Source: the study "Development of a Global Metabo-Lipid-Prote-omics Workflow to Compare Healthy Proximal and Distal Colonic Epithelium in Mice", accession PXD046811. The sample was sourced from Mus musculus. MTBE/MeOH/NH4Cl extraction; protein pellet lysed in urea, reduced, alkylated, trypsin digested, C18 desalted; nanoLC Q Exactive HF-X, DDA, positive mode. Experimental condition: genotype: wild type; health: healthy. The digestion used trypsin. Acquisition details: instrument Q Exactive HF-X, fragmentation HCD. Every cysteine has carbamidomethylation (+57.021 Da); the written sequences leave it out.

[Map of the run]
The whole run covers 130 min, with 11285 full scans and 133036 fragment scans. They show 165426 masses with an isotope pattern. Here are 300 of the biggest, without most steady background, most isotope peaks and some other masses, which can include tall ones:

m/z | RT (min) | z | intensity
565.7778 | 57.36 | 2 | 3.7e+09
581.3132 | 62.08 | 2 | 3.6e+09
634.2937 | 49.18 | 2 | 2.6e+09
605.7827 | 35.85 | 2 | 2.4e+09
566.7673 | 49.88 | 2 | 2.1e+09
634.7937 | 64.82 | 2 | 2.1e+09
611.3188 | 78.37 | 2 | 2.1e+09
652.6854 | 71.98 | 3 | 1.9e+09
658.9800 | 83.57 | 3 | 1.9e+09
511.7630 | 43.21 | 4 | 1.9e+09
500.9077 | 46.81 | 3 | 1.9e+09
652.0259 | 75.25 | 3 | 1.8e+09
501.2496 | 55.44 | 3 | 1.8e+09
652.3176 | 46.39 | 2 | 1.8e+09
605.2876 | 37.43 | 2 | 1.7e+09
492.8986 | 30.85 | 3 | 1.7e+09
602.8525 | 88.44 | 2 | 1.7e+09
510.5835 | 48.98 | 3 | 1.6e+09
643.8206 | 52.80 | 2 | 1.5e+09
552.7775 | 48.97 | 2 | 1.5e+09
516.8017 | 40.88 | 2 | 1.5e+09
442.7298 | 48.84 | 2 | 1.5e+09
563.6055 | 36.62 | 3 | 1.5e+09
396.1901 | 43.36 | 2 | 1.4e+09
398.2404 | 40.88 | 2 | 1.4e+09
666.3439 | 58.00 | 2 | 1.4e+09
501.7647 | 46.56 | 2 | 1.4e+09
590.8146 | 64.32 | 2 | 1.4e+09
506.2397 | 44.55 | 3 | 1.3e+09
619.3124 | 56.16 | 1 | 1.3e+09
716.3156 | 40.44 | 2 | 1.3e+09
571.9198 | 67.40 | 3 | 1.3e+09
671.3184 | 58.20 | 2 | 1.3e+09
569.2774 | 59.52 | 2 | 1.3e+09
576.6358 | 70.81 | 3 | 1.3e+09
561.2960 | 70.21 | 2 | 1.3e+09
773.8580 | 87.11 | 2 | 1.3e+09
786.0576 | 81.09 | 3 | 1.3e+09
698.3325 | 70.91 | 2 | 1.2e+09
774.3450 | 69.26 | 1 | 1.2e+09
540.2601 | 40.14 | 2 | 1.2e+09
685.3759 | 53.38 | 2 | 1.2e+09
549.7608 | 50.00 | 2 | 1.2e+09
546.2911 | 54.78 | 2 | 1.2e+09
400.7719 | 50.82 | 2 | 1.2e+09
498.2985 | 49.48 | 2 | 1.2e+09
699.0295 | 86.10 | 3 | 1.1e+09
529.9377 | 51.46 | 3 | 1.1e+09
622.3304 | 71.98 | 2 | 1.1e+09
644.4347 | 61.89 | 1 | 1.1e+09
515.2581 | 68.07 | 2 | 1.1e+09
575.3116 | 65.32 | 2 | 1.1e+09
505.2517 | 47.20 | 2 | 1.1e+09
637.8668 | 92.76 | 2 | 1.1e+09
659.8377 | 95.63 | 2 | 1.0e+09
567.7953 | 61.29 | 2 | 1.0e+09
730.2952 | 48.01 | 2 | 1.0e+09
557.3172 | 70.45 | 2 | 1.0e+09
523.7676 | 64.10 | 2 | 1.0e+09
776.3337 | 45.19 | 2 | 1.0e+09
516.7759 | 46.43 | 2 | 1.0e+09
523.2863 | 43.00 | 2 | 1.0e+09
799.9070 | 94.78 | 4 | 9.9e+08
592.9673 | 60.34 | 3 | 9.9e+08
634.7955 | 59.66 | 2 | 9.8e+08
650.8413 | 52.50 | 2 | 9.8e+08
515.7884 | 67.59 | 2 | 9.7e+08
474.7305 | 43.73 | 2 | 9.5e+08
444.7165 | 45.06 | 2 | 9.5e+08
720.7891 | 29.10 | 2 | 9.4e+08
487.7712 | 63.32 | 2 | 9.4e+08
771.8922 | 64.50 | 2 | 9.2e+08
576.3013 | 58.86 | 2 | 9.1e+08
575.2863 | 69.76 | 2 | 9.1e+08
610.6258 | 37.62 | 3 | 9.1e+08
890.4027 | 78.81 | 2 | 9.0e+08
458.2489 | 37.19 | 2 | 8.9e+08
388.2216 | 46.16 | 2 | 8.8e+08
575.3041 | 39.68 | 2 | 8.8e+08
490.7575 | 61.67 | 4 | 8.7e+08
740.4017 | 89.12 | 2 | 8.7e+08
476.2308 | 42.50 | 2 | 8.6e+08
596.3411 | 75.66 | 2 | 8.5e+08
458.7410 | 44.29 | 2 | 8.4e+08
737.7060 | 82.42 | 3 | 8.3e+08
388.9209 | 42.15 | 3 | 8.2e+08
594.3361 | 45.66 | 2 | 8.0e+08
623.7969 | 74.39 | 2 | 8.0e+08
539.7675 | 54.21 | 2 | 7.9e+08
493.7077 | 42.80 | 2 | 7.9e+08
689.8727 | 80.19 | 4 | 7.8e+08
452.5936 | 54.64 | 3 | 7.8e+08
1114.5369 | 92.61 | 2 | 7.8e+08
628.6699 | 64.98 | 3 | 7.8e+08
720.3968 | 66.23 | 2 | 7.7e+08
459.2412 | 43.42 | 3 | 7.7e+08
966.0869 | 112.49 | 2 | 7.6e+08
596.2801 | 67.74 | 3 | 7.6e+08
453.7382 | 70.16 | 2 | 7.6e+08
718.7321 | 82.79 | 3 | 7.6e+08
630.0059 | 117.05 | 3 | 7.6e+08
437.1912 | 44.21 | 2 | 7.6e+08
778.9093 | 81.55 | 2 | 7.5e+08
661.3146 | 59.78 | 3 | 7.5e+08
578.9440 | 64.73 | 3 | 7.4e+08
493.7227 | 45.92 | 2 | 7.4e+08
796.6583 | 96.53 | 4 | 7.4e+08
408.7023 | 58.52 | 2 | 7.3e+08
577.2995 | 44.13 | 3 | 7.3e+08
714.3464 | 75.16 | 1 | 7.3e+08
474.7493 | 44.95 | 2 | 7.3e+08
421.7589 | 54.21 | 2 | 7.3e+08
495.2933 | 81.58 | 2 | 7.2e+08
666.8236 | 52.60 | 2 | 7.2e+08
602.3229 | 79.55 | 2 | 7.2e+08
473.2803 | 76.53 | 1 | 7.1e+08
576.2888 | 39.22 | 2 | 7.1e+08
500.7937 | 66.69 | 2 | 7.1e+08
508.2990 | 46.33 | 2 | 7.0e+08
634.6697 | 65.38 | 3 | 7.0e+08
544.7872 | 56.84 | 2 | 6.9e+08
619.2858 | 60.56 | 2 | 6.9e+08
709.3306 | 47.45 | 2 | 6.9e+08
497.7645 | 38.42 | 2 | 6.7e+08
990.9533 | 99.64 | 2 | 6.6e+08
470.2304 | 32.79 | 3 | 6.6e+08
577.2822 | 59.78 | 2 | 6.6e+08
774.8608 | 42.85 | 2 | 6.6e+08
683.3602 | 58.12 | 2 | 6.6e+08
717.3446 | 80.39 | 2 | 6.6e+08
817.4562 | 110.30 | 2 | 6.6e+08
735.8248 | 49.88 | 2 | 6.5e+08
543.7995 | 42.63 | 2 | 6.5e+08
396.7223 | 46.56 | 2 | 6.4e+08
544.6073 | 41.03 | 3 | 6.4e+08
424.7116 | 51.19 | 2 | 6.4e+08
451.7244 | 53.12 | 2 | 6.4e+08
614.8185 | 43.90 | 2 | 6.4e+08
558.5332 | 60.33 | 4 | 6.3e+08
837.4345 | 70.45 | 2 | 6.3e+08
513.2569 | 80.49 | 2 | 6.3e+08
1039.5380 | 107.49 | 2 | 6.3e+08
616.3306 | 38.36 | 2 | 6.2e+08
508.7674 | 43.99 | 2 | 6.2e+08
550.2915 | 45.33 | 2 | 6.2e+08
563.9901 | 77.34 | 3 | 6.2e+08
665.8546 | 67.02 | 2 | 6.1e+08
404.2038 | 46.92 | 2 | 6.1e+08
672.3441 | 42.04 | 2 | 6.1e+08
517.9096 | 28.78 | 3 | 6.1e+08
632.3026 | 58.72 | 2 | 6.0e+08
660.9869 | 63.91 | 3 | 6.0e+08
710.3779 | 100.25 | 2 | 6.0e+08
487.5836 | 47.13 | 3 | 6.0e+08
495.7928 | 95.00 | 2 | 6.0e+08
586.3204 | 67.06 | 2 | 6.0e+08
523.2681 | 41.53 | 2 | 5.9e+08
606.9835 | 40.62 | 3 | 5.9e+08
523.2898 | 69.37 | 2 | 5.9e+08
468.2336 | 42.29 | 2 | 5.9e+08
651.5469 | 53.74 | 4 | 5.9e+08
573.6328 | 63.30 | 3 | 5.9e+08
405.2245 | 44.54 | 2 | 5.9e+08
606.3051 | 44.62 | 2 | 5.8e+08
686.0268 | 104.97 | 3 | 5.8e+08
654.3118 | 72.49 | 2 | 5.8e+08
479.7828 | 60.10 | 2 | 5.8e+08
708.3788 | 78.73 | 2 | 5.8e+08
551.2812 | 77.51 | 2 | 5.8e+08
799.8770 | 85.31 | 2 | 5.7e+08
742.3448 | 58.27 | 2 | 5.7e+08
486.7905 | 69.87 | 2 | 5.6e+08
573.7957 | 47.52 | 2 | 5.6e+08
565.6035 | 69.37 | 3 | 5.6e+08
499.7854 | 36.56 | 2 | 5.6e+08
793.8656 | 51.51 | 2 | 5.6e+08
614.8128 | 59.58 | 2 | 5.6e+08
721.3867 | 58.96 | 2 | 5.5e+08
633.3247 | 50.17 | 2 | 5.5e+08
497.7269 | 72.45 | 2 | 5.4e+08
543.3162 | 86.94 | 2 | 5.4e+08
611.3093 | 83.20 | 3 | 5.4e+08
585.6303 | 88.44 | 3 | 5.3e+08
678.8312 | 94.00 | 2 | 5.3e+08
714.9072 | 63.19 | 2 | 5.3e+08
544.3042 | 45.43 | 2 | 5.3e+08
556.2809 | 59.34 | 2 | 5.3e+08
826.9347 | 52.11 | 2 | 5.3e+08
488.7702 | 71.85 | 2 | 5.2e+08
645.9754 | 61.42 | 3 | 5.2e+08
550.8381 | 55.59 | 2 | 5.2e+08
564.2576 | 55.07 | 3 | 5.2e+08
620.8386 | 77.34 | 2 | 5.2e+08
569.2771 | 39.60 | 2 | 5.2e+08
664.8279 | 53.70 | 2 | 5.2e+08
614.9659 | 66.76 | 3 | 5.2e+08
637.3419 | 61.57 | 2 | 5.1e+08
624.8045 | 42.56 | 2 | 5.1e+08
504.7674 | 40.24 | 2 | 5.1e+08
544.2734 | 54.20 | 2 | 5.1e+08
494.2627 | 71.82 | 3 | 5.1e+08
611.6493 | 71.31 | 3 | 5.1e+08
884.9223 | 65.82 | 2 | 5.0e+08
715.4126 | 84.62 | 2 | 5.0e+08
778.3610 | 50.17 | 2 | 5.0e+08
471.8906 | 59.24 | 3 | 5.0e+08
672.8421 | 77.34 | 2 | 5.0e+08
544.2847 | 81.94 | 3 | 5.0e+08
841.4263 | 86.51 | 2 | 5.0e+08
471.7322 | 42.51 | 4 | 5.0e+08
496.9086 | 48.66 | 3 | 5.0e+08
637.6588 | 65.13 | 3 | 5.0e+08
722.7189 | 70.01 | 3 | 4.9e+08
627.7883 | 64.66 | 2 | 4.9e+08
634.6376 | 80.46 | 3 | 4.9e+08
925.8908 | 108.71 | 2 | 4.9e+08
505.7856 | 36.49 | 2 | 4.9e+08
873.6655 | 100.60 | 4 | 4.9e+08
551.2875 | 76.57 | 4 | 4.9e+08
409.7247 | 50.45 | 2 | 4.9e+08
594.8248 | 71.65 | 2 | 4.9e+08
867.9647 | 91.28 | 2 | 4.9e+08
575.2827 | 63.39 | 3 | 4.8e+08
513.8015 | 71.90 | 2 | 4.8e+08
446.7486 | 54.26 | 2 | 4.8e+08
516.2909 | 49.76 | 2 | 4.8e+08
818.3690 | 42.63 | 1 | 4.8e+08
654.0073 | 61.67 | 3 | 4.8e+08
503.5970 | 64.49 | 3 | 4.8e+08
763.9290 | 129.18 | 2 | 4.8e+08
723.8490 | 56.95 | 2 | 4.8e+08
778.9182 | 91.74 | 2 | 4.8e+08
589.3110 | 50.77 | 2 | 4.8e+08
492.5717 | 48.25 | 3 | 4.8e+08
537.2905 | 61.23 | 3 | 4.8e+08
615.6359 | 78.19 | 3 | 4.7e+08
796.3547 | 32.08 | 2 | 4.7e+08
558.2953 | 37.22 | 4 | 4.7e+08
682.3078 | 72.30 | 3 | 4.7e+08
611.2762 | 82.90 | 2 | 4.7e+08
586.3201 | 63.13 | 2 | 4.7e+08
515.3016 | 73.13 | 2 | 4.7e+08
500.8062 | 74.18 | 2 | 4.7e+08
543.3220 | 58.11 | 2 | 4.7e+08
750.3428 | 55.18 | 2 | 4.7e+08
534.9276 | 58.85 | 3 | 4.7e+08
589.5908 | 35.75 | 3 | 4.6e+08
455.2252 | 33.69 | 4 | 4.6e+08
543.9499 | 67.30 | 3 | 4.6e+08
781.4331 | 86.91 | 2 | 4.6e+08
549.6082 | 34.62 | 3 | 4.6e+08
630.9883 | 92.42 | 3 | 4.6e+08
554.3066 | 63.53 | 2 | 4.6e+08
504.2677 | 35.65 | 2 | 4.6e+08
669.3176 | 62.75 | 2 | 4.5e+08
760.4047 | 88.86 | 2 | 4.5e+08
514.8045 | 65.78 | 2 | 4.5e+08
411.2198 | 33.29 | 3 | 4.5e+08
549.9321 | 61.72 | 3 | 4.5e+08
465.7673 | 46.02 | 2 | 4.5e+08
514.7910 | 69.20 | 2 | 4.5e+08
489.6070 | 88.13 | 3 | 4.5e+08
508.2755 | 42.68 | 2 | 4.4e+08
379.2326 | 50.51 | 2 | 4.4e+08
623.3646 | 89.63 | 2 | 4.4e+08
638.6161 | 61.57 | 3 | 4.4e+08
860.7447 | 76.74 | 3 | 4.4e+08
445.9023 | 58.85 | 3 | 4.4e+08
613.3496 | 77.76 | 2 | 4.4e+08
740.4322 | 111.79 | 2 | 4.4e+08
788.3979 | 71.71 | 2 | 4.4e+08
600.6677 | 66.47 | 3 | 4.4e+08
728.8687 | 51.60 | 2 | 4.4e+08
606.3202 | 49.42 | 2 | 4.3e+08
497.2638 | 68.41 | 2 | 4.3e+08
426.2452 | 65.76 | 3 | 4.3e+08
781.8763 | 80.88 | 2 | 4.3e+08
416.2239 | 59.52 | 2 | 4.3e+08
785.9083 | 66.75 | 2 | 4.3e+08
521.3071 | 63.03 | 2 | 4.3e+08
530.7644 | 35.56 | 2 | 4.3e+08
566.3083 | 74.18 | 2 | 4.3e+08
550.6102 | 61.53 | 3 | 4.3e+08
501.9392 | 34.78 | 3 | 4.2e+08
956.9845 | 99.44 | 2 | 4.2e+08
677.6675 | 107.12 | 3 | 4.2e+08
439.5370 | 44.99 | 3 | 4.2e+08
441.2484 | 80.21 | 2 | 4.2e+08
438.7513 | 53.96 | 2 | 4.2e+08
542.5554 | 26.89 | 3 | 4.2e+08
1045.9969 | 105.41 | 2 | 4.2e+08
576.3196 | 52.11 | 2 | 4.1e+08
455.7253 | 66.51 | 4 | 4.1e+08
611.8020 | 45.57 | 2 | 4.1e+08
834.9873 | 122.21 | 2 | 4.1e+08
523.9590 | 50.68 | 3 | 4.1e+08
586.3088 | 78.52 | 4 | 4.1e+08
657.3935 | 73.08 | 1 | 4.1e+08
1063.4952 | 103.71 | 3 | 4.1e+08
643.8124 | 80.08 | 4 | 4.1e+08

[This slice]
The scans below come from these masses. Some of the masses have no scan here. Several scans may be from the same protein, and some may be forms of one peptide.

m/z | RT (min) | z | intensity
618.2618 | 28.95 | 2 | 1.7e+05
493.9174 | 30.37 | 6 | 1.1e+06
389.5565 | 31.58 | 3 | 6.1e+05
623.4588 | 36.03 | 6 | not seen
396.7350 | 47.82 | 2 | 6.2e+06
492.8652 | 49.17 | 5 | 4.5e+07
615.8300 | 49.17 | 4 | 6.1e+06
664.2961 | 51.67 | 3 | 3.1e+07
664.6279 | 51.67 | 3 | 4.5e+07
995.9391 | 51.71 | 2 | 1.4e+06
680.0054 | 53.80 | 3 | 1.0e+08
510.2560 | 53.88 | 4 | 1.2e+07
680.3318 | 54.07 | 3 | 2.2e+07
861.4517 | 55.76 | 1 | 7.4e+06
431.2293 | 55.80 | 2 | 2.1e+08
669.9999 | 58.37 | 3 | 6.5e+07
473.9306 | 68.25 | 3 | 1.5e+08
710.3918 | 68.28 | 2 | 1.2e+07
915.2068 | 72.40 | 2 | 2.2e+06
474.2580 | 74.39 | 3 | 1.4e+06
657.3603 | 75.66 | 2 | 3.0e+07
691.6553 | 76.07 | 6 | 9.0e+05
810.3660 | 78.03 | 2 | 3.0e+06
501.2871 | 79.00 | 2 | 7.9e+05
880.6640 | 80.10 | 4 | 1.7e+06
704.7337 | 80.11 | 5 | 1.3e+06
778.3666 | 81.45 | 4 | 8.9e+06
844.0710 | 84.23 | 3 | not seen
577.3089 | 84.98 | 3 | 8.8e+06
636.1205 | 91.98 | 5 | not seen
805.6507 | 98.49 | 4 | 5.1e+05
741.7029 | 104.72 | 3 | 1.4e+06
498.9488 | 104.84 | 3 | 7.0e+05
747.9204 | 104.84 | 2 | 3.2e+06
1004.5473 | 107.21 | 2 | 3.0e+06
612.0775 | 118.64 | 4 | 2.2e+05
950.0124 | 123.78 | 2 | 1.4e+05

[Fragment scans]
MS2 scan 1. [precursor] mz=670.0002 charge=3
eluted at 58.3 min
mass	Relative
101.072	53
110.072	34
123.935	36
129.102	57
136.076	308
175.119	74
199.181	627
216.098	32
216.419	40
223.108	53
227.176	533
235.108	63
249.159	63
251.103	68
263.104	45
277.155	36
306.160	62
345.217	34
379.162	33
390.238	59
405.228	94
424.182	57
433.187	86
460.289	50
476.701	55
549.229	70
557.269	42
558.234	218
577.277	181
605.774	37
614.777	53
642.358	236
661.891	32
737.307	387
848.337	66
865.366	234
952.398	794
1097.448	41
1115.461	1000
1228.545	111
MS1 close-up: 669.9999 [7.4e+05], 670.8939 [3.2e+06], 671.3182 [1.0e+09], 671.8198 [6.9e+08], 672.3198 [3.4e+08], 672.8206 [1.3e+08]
Assignment: DFASCHLAQAPNHVVVSR
Est. probability: 60%
Alternatives: other [40%]
What each peak is: 101.072 [imm Q], 110.072 [imm H], 175.119 [y1], 235.108 [a2], 263.104 [b2], 460.289 [y4]

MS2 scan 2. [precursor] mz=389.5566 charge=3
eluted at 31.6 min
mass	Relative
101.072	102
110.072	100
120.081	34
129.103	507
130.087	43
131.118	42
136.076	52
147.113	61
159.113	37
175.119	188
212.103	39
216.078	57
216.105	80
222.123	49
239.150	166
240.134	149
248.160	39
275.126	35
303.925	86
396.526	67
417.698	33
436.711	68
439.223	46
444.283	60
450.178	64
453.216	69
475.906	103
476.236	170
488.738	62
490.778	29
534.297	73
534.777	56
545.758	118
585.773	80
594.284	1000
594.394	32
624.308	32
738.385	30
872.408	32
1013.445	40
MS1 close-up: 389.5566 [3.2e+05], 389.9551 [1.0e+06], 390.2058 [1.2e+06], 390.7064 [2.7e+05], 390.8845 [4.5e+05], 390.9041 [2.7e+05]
Assignment: VSATQHVPVTK
Est. probability: 99%
Alternatives: none close
What each peak is: 101.072 [imm Q], 110.072 [imm H], 129.103 [y1-18], 130.087 [y1-17], 147.113 [y1], 159.113 [a2], 240.134 [b3-18], 248.160 [y2], 444.283 [y4], 490.778 [y9^2], 534.297 [y10^2], 624.308 [b6]

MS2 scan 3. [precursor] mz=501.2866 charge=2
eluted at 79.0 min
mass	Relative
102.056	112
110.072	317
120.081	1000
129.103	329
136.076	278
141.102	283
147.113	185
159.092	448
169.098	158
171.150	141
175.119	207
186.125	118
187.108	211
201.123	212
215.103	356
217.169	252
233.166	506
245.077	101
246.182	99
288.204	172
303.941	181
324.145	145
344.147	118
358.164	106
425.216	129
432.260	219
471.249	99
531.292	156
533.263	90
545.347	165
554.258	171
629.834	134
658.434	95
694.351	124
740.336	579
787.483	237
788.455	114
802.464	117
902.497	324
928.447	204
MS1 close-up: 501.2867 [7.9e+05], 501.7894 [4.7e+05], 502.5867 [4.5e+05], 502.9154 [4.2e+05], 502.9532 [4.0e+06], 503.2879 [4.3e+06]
Assignment: VDEIIWVK
Est. probability: 99%
Alternatives: none close
What each peak is: 102.056 [imm E], 129.103 [y1-18], 147.113 [y1], 159.092 [imm W], 187.108 [a2], 215.103 [b2], 246.182 [y2], 344.147 [b3], 358.164 [int(DEI)], 432.260 [y3], 471.249 [int(DEII)], 545.347 [y4], 658.434 [y5], 787.483 [y6], 902.497 [y7]

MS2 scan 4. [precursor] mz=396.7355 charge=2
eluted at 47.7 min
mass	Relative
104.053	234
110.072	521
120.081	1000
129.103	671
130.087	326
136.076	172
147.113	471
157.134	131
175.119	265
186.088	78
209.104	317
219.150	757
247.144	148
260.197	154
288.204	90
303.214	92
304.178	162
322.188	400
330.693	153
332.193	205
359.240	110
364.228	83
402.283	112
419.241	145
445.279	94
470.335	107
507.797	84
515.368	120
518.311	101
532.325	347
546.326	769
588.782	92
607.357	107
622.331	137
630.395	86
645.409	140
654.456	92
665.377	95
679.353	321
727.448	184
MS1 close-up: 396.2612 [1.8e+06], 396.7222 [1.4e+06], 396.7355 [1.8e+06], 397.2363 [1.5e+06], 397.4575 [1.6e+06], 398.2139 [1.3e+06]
Assignment: FVTLGQK
Est. probability: 95%
Alternatives: none close
What each peak is: 120.081 [imm F], 129.103 [y1-18], 130.087 [y1-17], 147.113 [y1], 219.150 [a2], 247.144 [b2], 332.193 [y3], 445.279 [y4], 546.326 [y5]
Probably mixed in: HAIPIIK, 2+, precursor 396.26. Ions: 209.104 [b2], 260.197 [y2], 322.188 [b3], 419.241 [b4], 470.335 [y4], 532.325 [b5], 645.409 [b6], 654.456 [y6]

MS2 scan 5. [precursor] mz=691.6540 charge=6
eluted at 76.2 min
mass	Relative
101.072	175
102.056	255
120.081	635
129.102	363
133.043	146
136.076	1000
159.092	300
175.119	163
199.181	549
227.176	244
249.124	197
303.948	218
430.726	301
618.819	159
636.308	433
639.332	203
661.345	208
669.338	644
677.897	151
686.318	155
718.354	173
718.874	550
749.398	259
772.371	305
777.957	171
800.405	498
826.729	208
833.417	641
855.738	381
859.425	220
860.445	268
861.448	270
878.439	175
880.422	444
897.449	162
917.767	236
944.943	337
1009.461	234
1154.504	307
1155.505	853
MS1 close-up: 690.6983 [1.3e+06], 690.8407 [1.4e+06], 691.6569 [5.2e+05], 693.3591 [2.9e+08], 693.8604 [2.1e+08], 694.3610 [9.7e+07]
Assignment: FEDRIPTYEDQWSYYDDKQPYQPRPFENQHPR
Est. probability: 90%
Alternatives: none close
What each peak is: 101.072 [imm Q], 102.056 [imm E], 120.081 [imm F], 136.076 [imm Y], 159.092 [imm W], 175.119 [y1], 249.124 [a2], 639.332 [y10^2], 772.371 [y18^3], 826.729 [y19^3], 833.417 [y13^2], 855.738 [y20^3], 859.425 [b7], 897.449 [y14^2], 917.767 [y21^3]

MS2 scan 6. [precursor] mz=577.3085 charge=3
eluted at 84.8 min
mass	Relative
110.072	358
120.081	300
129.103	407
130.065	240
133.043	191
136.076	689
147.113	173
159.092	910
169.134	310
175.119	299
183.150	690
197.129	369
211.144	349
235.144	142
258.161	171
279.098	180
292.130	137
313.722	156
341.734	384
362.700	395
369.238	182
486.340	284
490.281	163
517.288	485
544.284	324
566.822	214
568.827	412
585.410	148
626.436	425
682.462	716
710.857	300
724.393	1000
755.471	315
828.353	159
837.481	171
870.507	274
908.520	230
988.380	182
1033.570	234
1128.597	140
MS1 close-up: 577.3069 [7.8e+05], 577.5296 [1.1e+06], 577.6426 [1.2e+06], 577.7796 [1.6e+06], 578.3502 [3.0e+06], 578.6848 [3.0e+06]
Assignment: KCLAEAAELLNREGR
Est. probability: 60%
Alternatives: other [40%]
What each peak is: 133.043 [imm C(cam)], 175.119 [y1], 517.288 [y4], 1128.597 [y10]

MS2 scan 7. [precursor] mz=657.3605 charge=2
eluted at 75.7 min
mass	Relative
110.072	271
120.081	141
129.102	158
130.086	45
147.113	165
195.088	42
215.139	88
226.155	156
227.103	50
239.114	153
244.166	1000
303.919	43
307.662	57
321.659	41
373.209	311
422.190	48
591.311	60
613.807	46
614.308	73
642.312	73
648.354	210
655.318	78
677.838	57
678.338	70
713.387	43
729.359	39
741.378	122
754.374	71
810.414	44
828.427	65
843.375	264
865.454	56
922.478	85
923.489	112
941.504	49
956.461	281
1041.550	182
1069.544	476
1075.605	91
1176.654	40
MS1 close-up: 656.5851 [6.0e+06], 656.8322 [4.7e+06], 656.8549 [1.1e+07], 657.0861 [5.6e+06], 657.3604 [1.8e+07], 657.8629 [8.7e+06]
Assignment: HTTIFEVLPEK
Est. probability: 98%
Alternatives: none close
What each peak is: 110.072 [imm H], 120.081 [imm F], 129.102 [y1-18], 130.086 [y1-17], 147.113 [y1], 239.114 [b2], 373.209 [y3], 648.354 [p-18^2], 729.359 [b6], 810.414 [b7-18], 828.427 [b7], 941.504 [b8], 1075.605 [y9], 1176.654 [y10]
Probably mixed in: YRGQHVPGSPFQFTVGPLGEGGAHK, 4+, precursor 656.59. Ions: 642.312 [b5], 655.318 [y7], 741.378 [b6], 865.454 [y9], 922.478 [y10]

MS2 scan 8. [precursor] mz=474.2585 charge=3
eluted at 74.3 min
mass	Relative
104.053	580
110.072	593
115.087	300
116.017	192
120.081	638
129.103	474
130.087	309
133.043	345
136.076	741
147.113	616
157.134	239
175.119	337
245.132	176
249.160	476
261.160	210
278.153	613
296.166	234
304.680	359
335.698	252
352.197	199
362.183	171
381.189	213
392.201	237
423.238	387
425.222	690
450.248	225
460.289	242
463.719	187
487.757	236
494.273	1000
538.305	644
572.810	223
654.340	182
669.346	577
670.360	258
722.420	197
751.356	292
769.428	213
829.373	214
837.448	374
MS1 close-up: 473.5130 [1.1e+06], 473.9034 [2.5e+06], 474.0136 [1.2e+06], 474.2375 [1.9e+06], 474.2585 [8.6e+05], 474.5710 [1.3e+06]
Assignment: LYLGHN(+0.98)YVTAIR
Est. probability: 99%
Alternatives: none close
What each peak is: 110.072 [imm H], 136.076 [imm Y], 175.119 [y1], 249.160 [a2], 460.289 [y4], 487.757 [y8^2], 572.810 [y10^2], 654.340 [y11^2], 722.420 [y6], 837.448 [y7]

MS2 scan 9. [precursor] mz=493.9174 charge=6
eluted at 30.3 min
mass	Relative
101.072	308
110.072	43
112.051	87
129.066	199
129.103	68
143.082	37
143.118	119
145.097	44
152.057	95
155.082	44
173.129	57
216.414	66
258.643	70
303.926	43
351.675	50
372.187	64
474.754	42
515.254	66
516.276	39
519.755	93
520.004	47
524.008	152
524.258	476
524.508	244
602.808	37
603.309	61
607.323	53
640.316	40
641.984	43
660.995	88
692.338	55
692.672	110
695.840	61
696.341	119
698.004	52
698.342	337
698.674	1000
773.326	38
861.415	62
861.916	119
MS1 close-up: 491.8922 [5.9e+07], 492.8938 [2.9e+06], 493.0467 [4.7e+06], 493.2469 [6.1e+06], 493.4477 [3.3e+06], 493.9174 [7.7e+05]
Assignment: no peptide assigned

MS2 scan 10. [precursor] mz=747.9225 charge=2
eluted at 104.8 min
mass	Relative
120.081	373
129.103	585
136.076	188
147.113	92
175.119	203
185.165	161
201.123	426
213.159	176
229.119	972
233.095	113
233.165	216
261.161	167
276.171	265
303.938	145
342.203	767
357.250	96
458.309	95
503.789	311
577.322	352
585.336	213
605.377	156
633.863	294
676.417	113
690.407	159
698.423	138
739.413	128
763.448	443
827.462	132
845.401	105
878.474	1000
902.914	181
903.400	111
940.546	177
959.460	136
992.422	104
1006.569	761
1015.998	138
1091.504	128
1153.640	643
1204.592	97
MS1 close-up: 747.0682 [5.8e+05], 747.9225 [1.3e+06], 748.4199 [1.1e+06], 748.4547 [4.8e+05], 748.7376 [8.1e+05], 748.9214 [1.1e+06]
Assignment: DLLFKDSAFGLLR
Est. probability: 99%
Alternatives: none close
What each peak is: 120.081 [imm F], 175.119 [y1], 201.123 [a2], 229.119 [b2], 233.165 [int(LF-28)], 261.161 [int(LF)], 276.171 [int(FK)], 342.203 [b3], 458.309 [y4], 503.789 [y9^2], 577.322 [y10^2], 605.377 [y5], 633.863 [y11^2], 676.417 [y6], 690.407 [y12^2], 739.413 [p-17^2], 763.448 [y7], 878.474 [y8], 1006.569 [y9], 1153.640 [y10]

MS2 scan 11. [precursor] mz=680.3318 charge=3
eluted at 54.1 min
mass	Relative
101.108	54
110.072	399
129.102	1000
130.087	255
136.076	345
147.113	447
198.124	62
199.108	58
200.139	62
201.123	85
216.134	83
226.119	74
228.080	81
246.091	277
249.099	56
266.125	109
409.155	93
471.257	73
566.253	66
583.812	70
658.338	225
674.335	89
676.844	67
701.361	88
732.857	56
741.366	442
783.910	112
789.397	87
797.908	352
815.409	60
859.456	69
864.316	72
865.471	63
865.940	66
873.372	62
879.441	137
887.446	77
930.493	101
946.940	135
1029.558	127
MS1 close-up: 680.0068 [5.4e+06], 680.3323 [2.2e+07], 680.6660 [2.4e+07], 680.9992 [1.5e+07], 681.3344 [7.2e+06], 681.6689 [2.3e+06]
Assignment: HQTVLDN(+0.98)TEGKNPAEWAK
Est. probability: 55%
Alternatives: other [45%]
What each peak is: 101.108 [imm K], 110.072 [imm H], 129.102 [y1-18], 130.087 [y1-17], 147.113 [y1], 200.139 [y2-18], 201.123 [y2-17], 249.099 [b2-17], 266.125 [b2], 674.335 [p-18^3], 701.361 [y6], 815.409 [y7], 887.446 [y16^2], 946.940 [b17^2]

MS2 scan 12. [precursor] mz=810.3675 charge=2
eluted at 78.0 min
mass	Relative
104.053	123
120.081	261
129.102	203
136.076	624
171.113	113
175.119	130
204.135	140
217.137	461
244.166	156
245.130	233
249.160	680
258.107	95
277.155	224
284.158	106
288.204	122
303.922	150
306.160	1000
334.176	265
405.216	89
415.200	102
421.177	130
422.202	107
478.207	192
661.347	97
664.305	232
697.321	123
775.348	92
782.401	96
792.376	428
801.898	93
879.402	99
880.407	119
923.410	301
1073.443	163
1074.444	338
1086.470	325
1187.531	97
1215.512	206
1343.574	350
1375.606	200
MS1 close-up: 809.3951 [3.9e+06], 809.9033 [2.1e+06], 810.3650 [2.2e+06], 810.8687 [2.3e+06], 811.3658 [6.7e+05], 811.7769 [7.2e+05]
Assignment: YLGAEYMQSVGN(+0.98)MR
Est. probability: 90%
Alternatives: none close
What each peak is: 104.053 [imm M], 136.076 [imm Y], 171.113 [int(LG)], 175.119 [y1], 249.160 [a2], 258.107 [int(GAE)], 277.155 [b2], 306.160 [y2], 334.176 [b3], 405.216 [b4], 478.207 [y4], 664.305 [y6], 697.321 [b6], 775.348 [y7-17], 792.376 [y7], 923.410 [y8], 1086.470 [y9], 1215.512 [y10], 1343.574 [y12]

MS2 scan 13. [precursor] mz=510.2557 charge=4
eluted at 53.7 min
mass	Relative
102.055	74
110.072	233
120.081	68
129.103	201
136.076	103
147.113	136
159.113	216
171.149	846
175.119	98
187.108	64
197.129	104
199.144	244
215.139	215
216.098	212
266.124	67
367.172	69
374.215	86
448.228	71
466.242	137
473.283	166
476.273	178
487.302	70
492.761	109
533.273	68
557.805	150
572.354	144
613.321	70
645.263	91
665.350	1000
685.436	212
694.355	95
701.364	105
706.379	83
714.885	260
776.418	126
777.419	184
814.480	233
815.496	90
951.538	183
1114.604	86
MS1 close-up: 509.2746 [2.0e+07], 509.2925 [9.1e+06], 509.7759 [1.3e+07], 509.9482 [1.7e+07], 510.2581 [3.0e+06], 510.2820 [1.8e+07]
Assignment: HQTVLDNTEGKNPAEWAK
Est. probability: 90%
Alternatives: none close
What each peak is: 102.055 [imm E], 110.072 [imm H], 129.103 [y1-18], 147.113 [y1], 266.124 [b2], 367.172 [b3], 448.228 [b4-18], 466.242 [b4], 533.273 [y4], 694.355 [b6], 701.364 [y6]
Probably mixed in: VVSQYHELVVQAR, 3+, precursor 509.95. Ions: 175.119 [y1], 199.144 [b2], 374.215 [y3], 473.283 [y4], 572.354 [y5], 685.436 [y6], 814.480 [y7], 951.538 [y8], 1114.604 [y9]

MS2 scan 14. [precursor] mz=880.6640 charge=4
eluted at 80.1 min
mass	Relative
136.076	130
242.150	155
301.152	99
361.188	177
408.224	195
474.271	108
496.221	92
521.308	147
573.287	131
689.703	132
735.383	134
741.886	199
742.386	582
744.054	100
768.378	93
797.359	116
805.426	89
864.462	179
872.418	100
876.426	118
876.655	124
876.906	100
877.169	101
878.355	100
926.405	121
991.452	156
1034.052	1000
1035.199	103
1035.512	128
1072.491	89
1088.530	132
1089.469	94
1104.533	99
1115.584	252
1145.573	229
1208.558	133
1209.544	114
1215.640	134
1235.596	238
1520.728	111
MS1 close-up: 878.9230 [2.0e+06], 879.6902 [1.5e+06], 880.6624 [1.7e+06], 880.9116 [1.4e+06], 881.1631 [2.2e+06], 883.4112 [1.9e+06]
Assignment: ADRDQYELLCLDNTRKPVDQYEDCYLAR
Est. probability: 90%
Alternatives: none close
What each peak is: 136.076 [imm Y], 496.221 [b8^2], 768.378 [b19^3], 797.359 [y6], 878.355 [b7], 926.405 [y7], 991.452 [b8], 1089.469 [y8], 1104.533 [b9], 1208.558 [y19^2]

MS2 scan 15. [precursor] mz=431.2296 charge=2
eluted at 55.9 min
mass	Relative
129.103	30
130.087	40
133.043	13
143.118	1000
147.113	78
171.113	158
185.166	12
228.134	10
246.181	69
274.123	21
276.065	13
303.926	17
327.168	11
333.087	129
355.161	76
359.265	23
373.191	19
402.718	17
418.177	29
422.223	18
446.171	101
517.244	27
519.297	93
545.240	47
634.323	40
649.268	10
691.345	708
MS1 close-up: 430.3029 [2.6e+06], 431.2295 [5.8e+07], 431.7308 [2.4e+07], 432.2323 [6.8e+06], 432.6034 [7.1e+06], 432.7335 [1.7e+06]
Assignment: GLGDCLVK
Est. probability: 99%
Alternatives: none close
What each peak is: 129.103 [y1-18], 130.087 [y1-17], 133.043 [imm C(cam)], 143.118 [a2], 147.113 [y1], 171.113 [b2], 228.134 [b3], 246.181 [y2], 274.123 [int(CL)], 276.065 [int(DC)], 333.087 [int(GDC)], 359.265 [y3], 373.191 [int(CLV)], 402.718 [y7^2], 422.223 [p-18^2], 446.171 [int(LGDC)], 519.297 [y4], 634.323 [y5], 691.345 [y6]

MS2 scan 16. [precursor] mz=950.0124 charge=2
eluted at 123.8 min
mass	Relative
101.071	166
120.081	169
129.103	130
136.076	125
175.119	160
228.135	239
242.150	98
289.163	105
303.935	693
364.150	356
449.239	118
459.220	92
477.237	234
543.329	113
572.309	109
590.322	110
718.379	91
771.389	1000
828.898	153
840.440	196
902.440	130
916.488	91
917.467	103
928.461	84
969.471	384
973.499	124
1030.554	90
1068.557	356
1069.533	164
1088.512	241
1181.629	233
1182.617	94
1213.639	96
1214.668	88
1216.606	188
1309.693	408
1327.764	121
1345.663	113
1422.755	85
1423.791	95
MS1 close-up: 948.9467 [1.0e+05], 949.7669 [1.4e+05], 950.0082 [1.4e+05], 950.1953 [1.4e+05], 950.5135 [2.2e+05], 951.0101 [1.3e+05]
Assignment: FTDLIQLVEFYQLNR
Est. probability: 90%
Alternatives: none close
What each peak is: 101.071 [imm Q], 120.081 [imm F], 136.076 [imm Y], 175.119 [y1], 228.135 [int(LN)], 242.150 [int(IQ)], 289.163 [y2], 364.150 [b3], 449.239 [a4], 459.220 [b4-18], 477.237 [b4], 572.309 [b5-18], 590.322 [b5], 718.379 [b6], 840.440 [y6], 969.471 [y7], 1068.557 [y8], 1181.629 [y9], 1309.693 [y10], 1422.755 [y11]

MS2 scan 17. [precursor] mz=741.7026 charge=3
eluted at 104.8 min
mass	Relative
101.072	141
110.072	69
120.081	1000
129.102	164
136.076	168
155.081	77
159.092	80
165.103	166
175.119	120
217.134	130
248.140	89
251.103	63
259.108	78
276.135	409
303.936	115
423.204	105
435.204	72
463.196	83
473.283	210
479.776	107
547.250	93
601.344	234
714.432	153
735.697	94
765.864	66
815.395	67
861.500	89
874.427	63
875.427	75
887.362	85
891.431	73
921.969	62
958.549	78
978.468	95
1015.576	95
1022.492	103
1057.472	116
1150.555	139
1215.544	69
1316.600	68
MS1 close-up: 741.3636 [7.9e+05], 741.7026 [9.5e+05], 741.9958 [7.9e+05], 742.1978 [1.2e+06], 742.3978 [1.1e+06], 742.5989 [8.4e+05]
Assignment: KLFPDLPFGNM(+15.99)DSDRVEAR
Est. probability: 90%
Alternatives: none close
What each peak is: 120.081 [imm F], 175.119 [y1], 479.776 [b8^2], 601.344 [b5], 714.432 [b6], 735.697 [p-18^3], 815.395 [y7-17], 875.427 [b15^2], 958.549 [b8], 1015.576 [b9]

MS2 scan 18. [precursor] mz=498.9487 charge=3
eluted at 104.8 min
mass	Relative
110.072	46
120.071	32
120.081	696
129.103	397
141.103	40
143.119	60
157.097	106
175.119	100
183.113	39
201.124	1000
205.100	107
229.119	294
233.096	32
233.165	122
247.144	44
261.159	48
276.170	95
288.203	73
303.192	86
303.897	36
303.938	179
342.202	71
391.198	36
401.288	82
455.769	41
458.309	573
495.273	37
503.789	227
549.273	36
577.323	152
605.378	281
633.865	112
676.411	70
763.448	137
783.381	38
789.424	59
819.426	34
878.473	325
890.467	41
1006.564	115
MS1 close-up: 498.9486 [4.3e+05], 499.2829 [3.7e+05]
The same neutral mass as scan 10, at another charge and at about the same time. The peaks in common include scan 10's y5, y6, y7, y8, y9, y9^2, y10^2 and y11^2.
Assignment: DLLFKDSAFGLLR
Est. probability: 99%
Alternatives: none close
What each peak is: 120.081 [imm F], 175.119 [y1], 201.124 [a2], 229.119 [b2], 233.165 [int(LF-28)], 261.159 [int(LF)], 276.170 [int(FK)], 288.203 [y2], 303.192 [y5^2], 342.202 [b3], 391.198 [int(FKD)], 401.288 [y3], 458.309 [y4], 495.273 [y9-17^2], 503.789 [y9^2], 577.323 [y10^2], 605.378 [y5], 633.865 [y11^2], 676.411 [y6], 763.448 [y7], 819.426 [b7], 878.473 [y8], 890.467 [b8], 1006.564 [y9]

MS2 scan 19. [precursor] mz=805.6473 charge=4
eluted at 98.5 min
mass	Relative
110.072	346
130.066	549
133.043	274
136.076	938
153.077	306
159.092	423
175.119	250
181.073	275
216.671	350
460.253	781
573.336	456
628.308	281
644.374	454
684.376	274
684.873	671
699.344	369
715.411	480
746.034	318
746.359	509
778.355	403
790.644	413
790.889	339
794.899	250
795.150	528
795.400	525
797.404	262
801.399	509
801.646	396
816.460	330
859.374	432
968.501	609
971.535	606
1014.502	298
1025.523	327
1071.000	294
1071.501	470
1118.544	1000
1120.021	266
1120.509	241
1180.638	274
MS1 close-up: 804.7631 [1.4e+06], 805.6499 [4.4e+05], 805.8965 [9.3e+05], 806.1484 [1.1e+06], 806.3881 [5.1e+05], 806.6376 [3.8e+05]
Assignment: unidentified

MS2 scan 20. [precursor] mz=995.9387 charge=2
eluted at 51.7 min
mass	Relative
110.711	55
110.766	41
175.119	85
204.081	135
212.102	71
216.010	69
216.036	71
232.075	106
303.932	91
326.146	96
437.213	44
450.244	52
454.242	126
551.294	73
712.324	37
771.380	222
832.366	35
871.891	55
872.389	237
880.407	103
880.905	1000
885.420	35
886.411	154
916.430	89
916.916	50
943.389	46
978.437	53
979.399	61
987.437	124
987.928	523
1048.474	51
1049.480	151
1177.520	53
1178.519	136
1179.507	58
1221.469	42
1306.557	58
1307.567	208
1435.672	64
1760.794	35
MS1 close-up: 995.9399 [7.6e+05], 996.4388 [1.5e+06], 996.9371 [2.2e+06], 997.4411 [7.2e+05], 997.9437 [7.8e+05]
Assignment: CAPNNKEEYNGYTGAFR
Est. probability: 99%
Alternatives: none close
What each peak is: 175.119 [y1], 204.081 [a2], 232.075 [b2], 326.146 [int(PNN)], 450.244 [y4], 454.242 [int(PNNK)], 551.294 [y5], 712.324 [int(PNNKEE)], 771.380 [y7], 871.891 [y15-17^2], 880.407 [y15^2], 885.420 [y8], 943.389 [b8], 987.437 [p-17^2], 1048.474 [y9], 1177.520 [y10], 1306.557 [y11]

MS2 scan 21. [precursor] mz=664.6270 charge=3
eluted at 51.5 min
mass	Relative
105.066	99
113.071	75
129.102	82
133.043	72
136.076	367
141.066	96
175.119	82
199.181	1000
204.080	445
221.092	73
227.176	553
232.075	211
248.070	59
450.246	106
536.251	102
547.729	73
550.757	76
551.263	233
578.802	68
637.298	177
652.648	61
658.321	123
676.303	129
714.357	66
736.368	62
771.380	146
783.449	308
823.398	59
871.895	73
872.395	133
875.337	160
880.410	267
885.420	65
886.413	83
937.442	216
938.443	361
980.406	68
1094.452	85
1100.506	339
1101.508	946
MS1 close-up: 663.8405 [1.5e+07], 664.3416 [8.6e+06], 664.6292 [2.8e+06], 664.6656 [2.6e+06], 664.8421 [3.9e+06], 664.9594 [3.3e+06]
Assignment: CAPNNKEEYNGYTGAFR with an M+1 precursor
Est. probability: 70%
Alternatives: CAPNNKEEYN(+0.98)GYTGAFR [10%]; other [20%]
What each peak is under the best match: 133.043 [a1], 136.076 [imm Y], 175.119 [y1], 204.080 [a2], 232.075 [b2], 450.246 [y4], 714.357 [y6], 771.380 [y7], 871.895 [y15-17^2], 872.395 [y15-17^2 isotope], 880.410 [y15^2], 885.420 [y8]

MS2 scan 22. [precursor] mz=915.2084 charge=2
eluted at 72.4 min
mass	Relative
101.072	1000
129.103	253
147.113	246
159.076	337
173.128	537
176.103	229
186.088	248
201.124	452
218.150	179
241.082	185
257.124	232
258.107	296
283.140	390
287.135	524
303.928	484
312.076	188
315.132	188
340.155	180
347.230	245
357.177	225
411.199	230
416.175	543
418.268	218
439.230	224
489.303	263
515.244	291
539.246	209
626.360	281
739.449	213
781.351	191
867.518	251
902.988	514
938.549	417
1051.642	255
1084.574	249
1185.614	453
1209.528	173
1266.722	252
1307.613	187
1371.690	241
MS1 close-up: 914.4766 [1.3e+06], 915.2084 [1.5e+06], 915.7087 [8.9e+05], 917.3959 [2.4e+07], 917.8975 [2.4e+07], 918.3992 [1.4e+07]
Assignment: unidentified

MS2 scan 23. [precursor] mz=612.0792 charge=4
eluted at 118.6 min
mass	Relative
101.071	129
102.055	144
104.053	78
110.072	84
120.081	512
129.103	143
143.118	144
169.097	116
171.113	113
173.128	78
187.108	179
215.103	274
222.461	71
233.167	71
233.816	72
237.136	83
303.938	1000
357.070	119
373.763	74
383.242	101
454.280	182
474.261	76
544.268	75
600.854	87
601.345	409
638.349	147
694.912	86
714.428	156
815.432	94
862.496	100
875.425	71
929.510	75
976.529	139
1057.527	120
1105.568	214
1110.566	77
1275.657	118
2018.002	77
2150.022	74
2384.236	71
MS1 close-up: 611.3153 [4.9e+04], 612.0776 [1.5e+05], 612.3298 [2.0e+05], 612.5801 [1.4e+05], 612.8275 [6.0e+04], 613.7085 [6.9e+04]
Assignment: VDMDKLLGGQIGLEDFIFAHVK
Est. probability: 90%
Alternatives: none close
What each peak is: 101.071 [imm Q], 102.055 [imm E], 104.053 [imm M], 110.072 [imm H], 120.081 [imm F], 129.103 [y1-18], 143.118 [int(LG-28)], 171.113 [int(LG)], 187.108 [a2], 215.103 [b2], 237.136 [int(HV)], 383.242 [y3], 454.280 [y4], 601.345 [y5], 638.349 [y11^2], 714.428 [y6], 815.432 [b7], 976.529 [y8], 1057.527 [b10], 1105.568 [y9], 1275.657 [y11]

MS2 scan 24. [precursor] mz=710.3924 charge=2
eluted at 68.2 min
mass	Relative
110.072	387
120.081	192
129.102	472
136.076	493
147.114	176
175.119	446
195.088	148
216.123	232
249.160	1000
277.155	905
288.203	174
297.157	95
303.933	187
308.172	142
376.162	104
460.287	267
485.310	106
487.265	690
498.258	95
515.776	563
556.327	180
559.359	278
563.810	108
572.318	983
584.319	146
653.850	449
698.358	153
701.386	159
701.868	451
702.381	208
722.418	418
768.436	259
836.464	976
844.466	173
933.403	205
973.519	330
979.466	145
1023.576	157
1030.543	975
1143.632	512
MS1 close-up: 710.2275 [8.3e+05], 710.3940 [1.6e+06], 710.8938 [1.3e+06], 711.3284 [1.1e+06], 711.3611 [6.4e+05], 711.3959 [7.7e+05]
Against scan 8, the neutral mass is about 0.98 Da lighter. The peaks in common include scan 8's y1, y4 and y6. Moved by the same mass, divided by the ion's charge: that scan's y7 to 836.464, y8^2 to 487.265, y10^2 to 572.318, y11^2 to 653.850.
Assignment: LYLGHNYVTAIR
Est. probability: 99%
Alternatives: none close
What each peak is: 110.072 [imm H], 136.076 [imm Y], 175.119 [y1], 195.088 [int(GH)], 249.160 [a2], 277.155 [b2], 288.203 [y2], 308.172 [int(LGH)], 460.287 [y4], 487.265 [y8^2], 515.776 [y9^2], 556.327 [a5], 559.359 [y5], 563.810 [y10-17^2], 572.318 [y10^2], 584.319 [b5], 653.850 [y11^2], 698.358 [b6], 701.386 [p-18^2], 722.418 [y6], 836.464 [y7], 973.519 [y8], 1030.543 [y9], 1143.632 [y10]

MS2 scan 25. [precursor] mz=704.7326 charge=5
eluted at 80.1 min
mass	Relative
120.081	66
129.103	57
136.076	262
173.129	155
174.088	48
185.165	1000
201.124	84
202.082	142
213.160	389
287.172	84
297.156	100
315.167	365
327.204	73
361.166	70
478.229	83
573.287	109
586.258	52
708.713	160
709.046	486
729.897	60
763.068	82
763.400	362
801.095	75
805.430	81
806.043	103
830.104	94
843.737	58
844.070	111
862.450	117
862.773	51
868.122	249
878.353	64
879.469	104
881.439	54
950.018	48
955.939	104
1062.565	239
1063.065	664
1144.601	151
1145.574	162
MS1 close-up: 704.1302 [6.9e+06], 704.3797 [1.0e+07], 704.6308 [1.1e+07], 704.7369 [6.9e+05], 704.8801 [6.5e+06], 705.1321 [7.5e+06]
Assignment: ADRDQYELLCLDNTRKPVDQYEDCYLAR
Est. probability: 60%
Alternatives: other [40%]
What each peak is: 136.076 [imm Y], 586.258 [b5], 806.043 [y19^3], 843.737 [y20^3], 844.070 [y20^3 isotope], 878.353 [b7], 881.439 [y21^3]

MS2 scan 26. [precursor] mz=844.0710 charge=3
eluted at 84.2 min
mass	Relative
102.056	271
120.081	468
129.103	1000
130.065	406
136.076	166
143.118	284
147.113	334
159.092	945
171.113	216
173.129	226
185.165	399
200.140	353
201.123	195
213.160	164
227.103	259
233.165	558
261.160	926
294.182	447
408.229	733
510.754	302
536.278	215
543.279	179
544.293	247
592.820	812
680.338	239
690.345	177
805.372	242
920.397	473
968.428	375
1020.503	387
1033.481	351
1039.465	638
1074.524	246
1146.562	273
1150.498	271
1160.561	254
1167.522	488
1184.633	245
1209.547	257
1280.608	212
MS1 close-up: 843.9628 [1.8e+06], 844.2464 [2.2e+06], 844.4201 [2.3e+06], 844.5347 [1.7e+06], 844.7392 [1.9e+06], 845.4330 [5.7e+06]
Assignment: unassigned

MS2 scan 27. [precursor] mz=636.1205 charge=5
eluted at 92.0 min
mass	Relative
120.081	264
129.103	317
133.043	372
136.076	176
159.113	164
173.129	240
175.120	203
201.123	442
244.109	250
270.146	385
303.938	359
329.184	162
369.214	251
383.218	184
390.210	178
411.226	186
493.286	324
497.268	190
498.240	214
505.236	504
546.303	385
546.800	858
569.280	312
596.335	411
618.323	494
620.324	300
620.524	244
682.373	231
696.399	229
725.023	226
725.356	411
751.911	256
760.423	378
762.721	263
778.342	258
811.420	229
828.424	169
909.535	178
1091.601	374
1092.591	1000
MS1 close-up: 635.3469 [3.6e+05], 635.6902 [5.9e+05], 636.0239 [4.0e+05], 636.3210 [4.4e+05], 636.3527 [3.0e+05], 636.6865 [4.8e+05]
Assignment: HTTIFEVLPEKADRDQYELLCLDNTR
Est. probability: 90%
Alternatives: none close
What each peak is: 120.081 [imm F], 133.043 [imm C(cam)], 136.076 [imm Y], 175.120 [y1], 329.184 [int(EKA)], 390.210 [y3], 505.236 [y4], 618.323 [y5], 725.023 [b18^3], 725.356 [b18^3 isotope], 762.721 [b19^3], 778.342 [y6], 828.424 [b7]

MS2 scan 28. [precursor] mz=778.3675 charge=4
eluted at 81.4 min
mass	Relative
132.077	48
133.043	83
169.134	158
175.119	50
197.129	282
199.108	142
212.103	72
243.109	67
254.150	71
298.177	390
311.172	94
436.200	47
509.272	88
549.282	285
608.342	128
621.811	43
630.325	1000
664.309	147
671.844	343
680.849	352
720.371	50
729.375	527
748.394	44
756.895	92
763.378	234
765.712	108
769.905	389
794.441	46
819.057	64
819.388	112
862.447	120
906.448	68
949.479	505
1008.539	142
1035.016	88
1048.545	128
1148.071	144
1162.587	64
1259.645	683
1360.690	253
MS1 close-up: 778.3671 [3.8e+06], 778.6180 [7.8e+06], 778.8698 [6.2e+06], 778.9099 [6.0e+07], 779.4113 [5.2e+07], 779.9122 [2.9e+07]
Assignment: NQQEGVCPEGSIDNSPVKWCALSHLER
Est. probability: 90%
Alternatives: none close
What each peak is: 133.043 [imm C(cam)], 175.119 [y1], 243.109 [b2], 748.394 [y12^2], 765.712 [y20^3], 819.057 [y21^3], 819.388 [y21^3 isotope], 906.448 [y15^2], 1035.016 [y18^2], 1148.071 [y20^2]
Probably mixed in: VPTPNVSVVDLTCR, 2+, precursor 778.91. Ions: 197.129 [b2], 298.177 [b3], 436.200 [y3], 509.272 [b5], 549.282 [y4], 608.342 [b6], 664.309 [y5], 763.378 [y6], 794.441 [b8], 862.447 [y7], 949.479 [y8], 1008.539 [b10], 1048.545 [y9], 1162.587 [y10], 1259.645 [y11], 1360.690 [y12]

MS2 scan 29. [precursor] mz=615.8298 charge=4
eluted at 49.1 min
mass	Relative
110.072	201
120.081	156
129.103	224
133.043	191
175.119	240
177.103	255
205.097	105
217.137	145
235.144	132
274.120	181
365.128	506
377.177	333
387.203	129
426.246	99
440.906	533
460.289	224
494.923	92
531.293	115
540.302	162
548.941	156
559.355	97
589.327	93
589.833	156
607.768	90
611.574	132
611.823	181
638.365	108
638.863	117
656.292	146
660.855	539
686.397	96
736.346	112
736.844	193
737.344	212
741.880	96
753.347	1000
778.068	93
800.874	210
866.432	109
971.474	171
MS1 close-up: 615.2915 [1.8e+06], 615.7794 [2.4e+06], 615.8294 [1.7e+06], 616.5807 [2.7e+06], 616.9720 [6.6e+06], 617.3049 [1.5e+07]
Assignment: KPVKDFASCHLAQAPNHVVVSR
Est. probability: 90%
Alternatives: none close
What each peak is: 110.072 [imm H], 120.081 [imm F], 133.043 [imm C(cam)], 175.119 [y1], 460.289 [y4], 494.923 [b13^3], 559.355 [y5], 589.327 [y11^2], 611.574 [p-17^4], 611.823 [p-17^4 isotope], 741.880 [b13^2], 778.068 [y21^3]
Probably mixed in: GFCLPPHCSR, 2+, precursor 615.78. Ions: 205.097 [b2], 365.128 [b3], 656.292 [y5], 753.347 [y6], 866.432 [y7]

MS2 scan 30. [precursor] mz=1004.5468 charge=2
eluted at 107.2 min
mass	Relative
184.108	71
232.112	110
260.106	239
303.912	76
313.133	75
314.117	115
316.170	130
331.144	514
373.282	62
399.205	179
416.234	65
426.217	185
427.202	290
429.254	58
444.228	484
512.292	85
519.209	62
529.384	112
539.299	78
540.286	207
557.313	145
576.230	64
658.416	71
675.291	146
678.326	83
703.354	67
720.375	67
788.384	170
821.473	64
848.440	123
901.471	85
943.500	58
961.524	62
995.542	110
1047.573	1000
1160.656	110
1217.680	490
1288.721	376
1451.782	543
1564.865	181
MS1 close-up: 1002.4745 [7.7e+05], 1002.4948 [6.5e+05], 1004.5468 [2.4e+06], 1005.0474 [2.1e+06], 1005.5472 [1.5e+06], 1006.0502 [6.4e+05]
Assignment: QMALIYAGIPEYEGVIIK
Est. probability: 99%
Alternatives: none close
What each peak is: 232.112 [a2], 260.106 [b2], 313.133 [b3-18], 314.117 [b3-17], 316.170 [int(MAL)], 331.144 [b3], 373.282 [y3], 416.234 [a4], 426.217 [b4-18], 427.202 [b4-17], 429.254 [int(MALI)], 444.228 [b4], 519.209 [int(PEYE)], 539.299 [b5-18], 540.286 [b5-17], 557.313 [b5], 576.230 [int(PEYEG)], 658.416 [y6], 703.354 [b6-17], 720.375 [b6], 821.473 [y7], 848.440 [b8], 943.500 [b9-18], 961.524 [b9], 995.542 [p-18^2], 1047.573 [y9], 1160.656 [y10], 1217.680 [y11], 1288.721 [y12], 1451.782 [y13], 1564.865 [y14]

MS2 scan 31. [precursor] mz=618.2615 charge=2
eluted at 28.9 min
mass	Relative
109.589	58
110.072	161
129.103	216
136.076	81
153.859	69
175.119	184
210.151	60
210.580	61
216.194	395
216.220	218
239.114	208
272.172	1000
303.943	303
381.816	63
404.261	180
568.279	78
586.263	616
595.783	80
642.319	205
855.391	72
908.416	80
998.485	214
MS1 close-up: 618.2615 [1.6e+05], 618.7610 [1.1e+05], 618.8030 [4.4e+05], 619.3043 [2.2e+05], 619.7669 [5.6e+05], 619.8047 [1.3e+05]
Assignment: not identified

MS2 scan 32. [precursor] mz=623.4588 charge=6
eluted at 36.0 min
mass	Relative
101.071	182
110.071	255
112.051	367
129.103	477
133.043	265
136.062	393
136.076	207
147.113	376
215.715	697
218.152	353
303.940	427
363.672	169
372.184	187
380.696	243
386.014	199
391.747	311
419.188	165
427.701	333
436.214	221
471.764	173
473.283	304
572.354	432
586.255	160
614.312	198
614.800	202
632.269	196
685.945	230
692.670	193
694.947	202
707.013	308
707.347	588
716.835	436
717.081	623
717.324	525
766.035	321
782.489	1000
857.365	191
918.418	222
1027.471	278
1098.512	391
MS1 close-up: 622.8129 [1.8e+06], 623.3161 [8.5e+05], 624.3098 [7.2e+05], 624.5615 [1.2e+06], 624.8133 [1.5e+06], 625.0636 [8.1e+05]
Assignment: KRPCNSQPCNQRPDDQCKDSSPHCPLVVQAR with an M+1 precursor
Est. probability: 50%
Alternatives: other [50%]
What each peak is: 101.071 [imm Q], 110.071 [imm H], 133.043 [imm C(cam)], 363.672 [b6-17^2], 372.184 [b6^2], 391.747 [y7^2], 427.701 [b7-17^2], 436.214 [b7^2], 471.764 [y8^2], 473.283 [y4], 572.354 [y5], 782.489 [y7]

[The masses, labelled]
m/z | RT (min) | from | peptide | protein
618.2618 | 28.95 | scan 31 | unassigned | -
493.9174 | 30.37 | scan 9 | unassigned | -
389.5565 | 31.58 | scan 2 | VSATQHVPVTK | Cd55
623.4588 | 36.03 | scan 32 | KRPCNSQPCNQRPDDQCKDSSPHCPLVVQAR with an M+1 precursor (uncertain) | Adamtsl4, if the peptide is right
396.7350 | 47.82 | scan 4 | FVTLGQK | Muc17
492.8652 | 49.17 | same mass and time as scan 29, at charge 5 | KPVKDFASCHLAQAPNHVVVSR | Tf
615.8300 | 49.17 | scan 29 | KPVKDFASCHLAQAPNHVVVSR | Tf
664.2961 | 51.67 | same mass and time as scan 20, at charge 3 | CAPNNKEEYNGYTGAFR | Tf
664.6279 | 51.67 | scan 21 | CAPNNKEEYNGYTGAFR with an M+1 precursor (uncertain) | Tf, if the peptide is right
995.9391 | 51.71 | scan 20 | CAPNNKEEYNGYTGAFR | Tf
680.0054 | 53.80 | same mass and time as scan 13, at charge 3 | HQTVLDNTEGKNPAEWAK | Tf
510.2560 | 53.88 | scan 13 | HQTVLDNTEGKNPAEWAK | Tf
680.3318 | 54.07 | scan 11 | HQTVLDN(+0.98)TEGKNPAEWAK (uncertain) | Tf, if the peptide is right
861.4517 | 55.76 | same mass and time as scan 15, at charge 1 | GLGDCLVK | Slc25a5
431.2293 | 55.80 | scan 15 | GLGDCLVK | Slc25a5
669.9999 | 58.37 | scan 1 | DFASCHLAQAPNHVVVSR (uncertain) | Tf, if the peptide is right
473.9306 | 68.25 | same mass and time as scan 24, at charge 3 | LYLGHNYVTAIR | Tf
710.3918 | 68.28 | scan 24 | LYLGHNYVTAIR | Tf
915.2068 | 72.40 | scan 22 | unassigned | -
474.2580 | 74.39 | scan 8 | LYLGHN(+0.98)YVTAIR | Tf
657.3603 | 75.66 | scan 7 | HTTIFEVLPEK | Tf
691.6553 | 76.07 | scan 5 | FEDRIPTYEDQWSYYDDKQPYQPRPFENQHPR | Tjp1
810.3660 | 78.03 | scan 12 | YLGAEYMQSVGN(+0.98)MR | Tf
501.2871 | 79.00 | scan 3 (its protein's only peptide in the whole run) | VDEIIWVK | Mettl3 (rests on one peptide)
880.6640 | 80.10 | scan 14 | ADRDQYELLCLDNTRKPVDQYEDCYLAR | Tf
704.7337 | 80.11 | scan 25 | ADRDQYELLCLDNTRKPVDQYEDCYLAR (uncertain) | Tf, if the peptide is right
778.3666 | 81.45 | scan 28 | NQQEGVCPEGSIDNSPVKWCALSHLER | Tf
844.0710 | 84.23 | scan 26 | unassigned | -
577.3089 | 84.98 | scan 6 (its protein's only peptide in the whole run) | KCLAEAAELLNREGR (uncertain) | Trank1, if the peptide is right (rests on one peptide)
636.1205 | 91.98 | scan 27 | HTTIFEVLPEKADRDQYELLCLDNTR | Tf
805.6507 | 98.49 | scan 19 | unassigned | -
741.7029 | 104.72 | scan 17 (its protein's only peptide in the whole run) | KLFPDLPFGNM(+15.99)DSDRVEAR | Snx19 (rests on one peptide)
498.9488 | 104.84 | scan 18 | DLLFKDSAFGLLR | Tf
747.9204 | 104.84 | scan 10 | DLLFKDSAFGLLR | Tf
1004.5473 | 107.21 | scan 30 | QMALIYAGIPEYEGVIIK | Muc17
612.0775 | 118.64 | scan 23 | VDMDKLLGGQIGLEDFIFAHVK | Gipc1
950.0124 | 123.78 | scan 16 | FTDLIQLVEFYQLNR | Grb14

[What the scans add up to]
- Scans 4 and 30: 2 peptides of Mucin 17, cell surface associated (Muc17, E9PWP7). These scans cover residues 4224-4241 and 4332-4338 of its 4499 residues.
- Scans 7, 8, 10, 12, 13, 14, 18, 20, 24, 27, 28 and 29: 10 peptides of Serotransferrin (Tf, Q921I1). These scans cover residues 226-264, 311-323, 332-370, 526-542, 555-572, 589-610 and 668-681 of its 697 residues. Scans 1, 11, 21 and 25 may belong here too.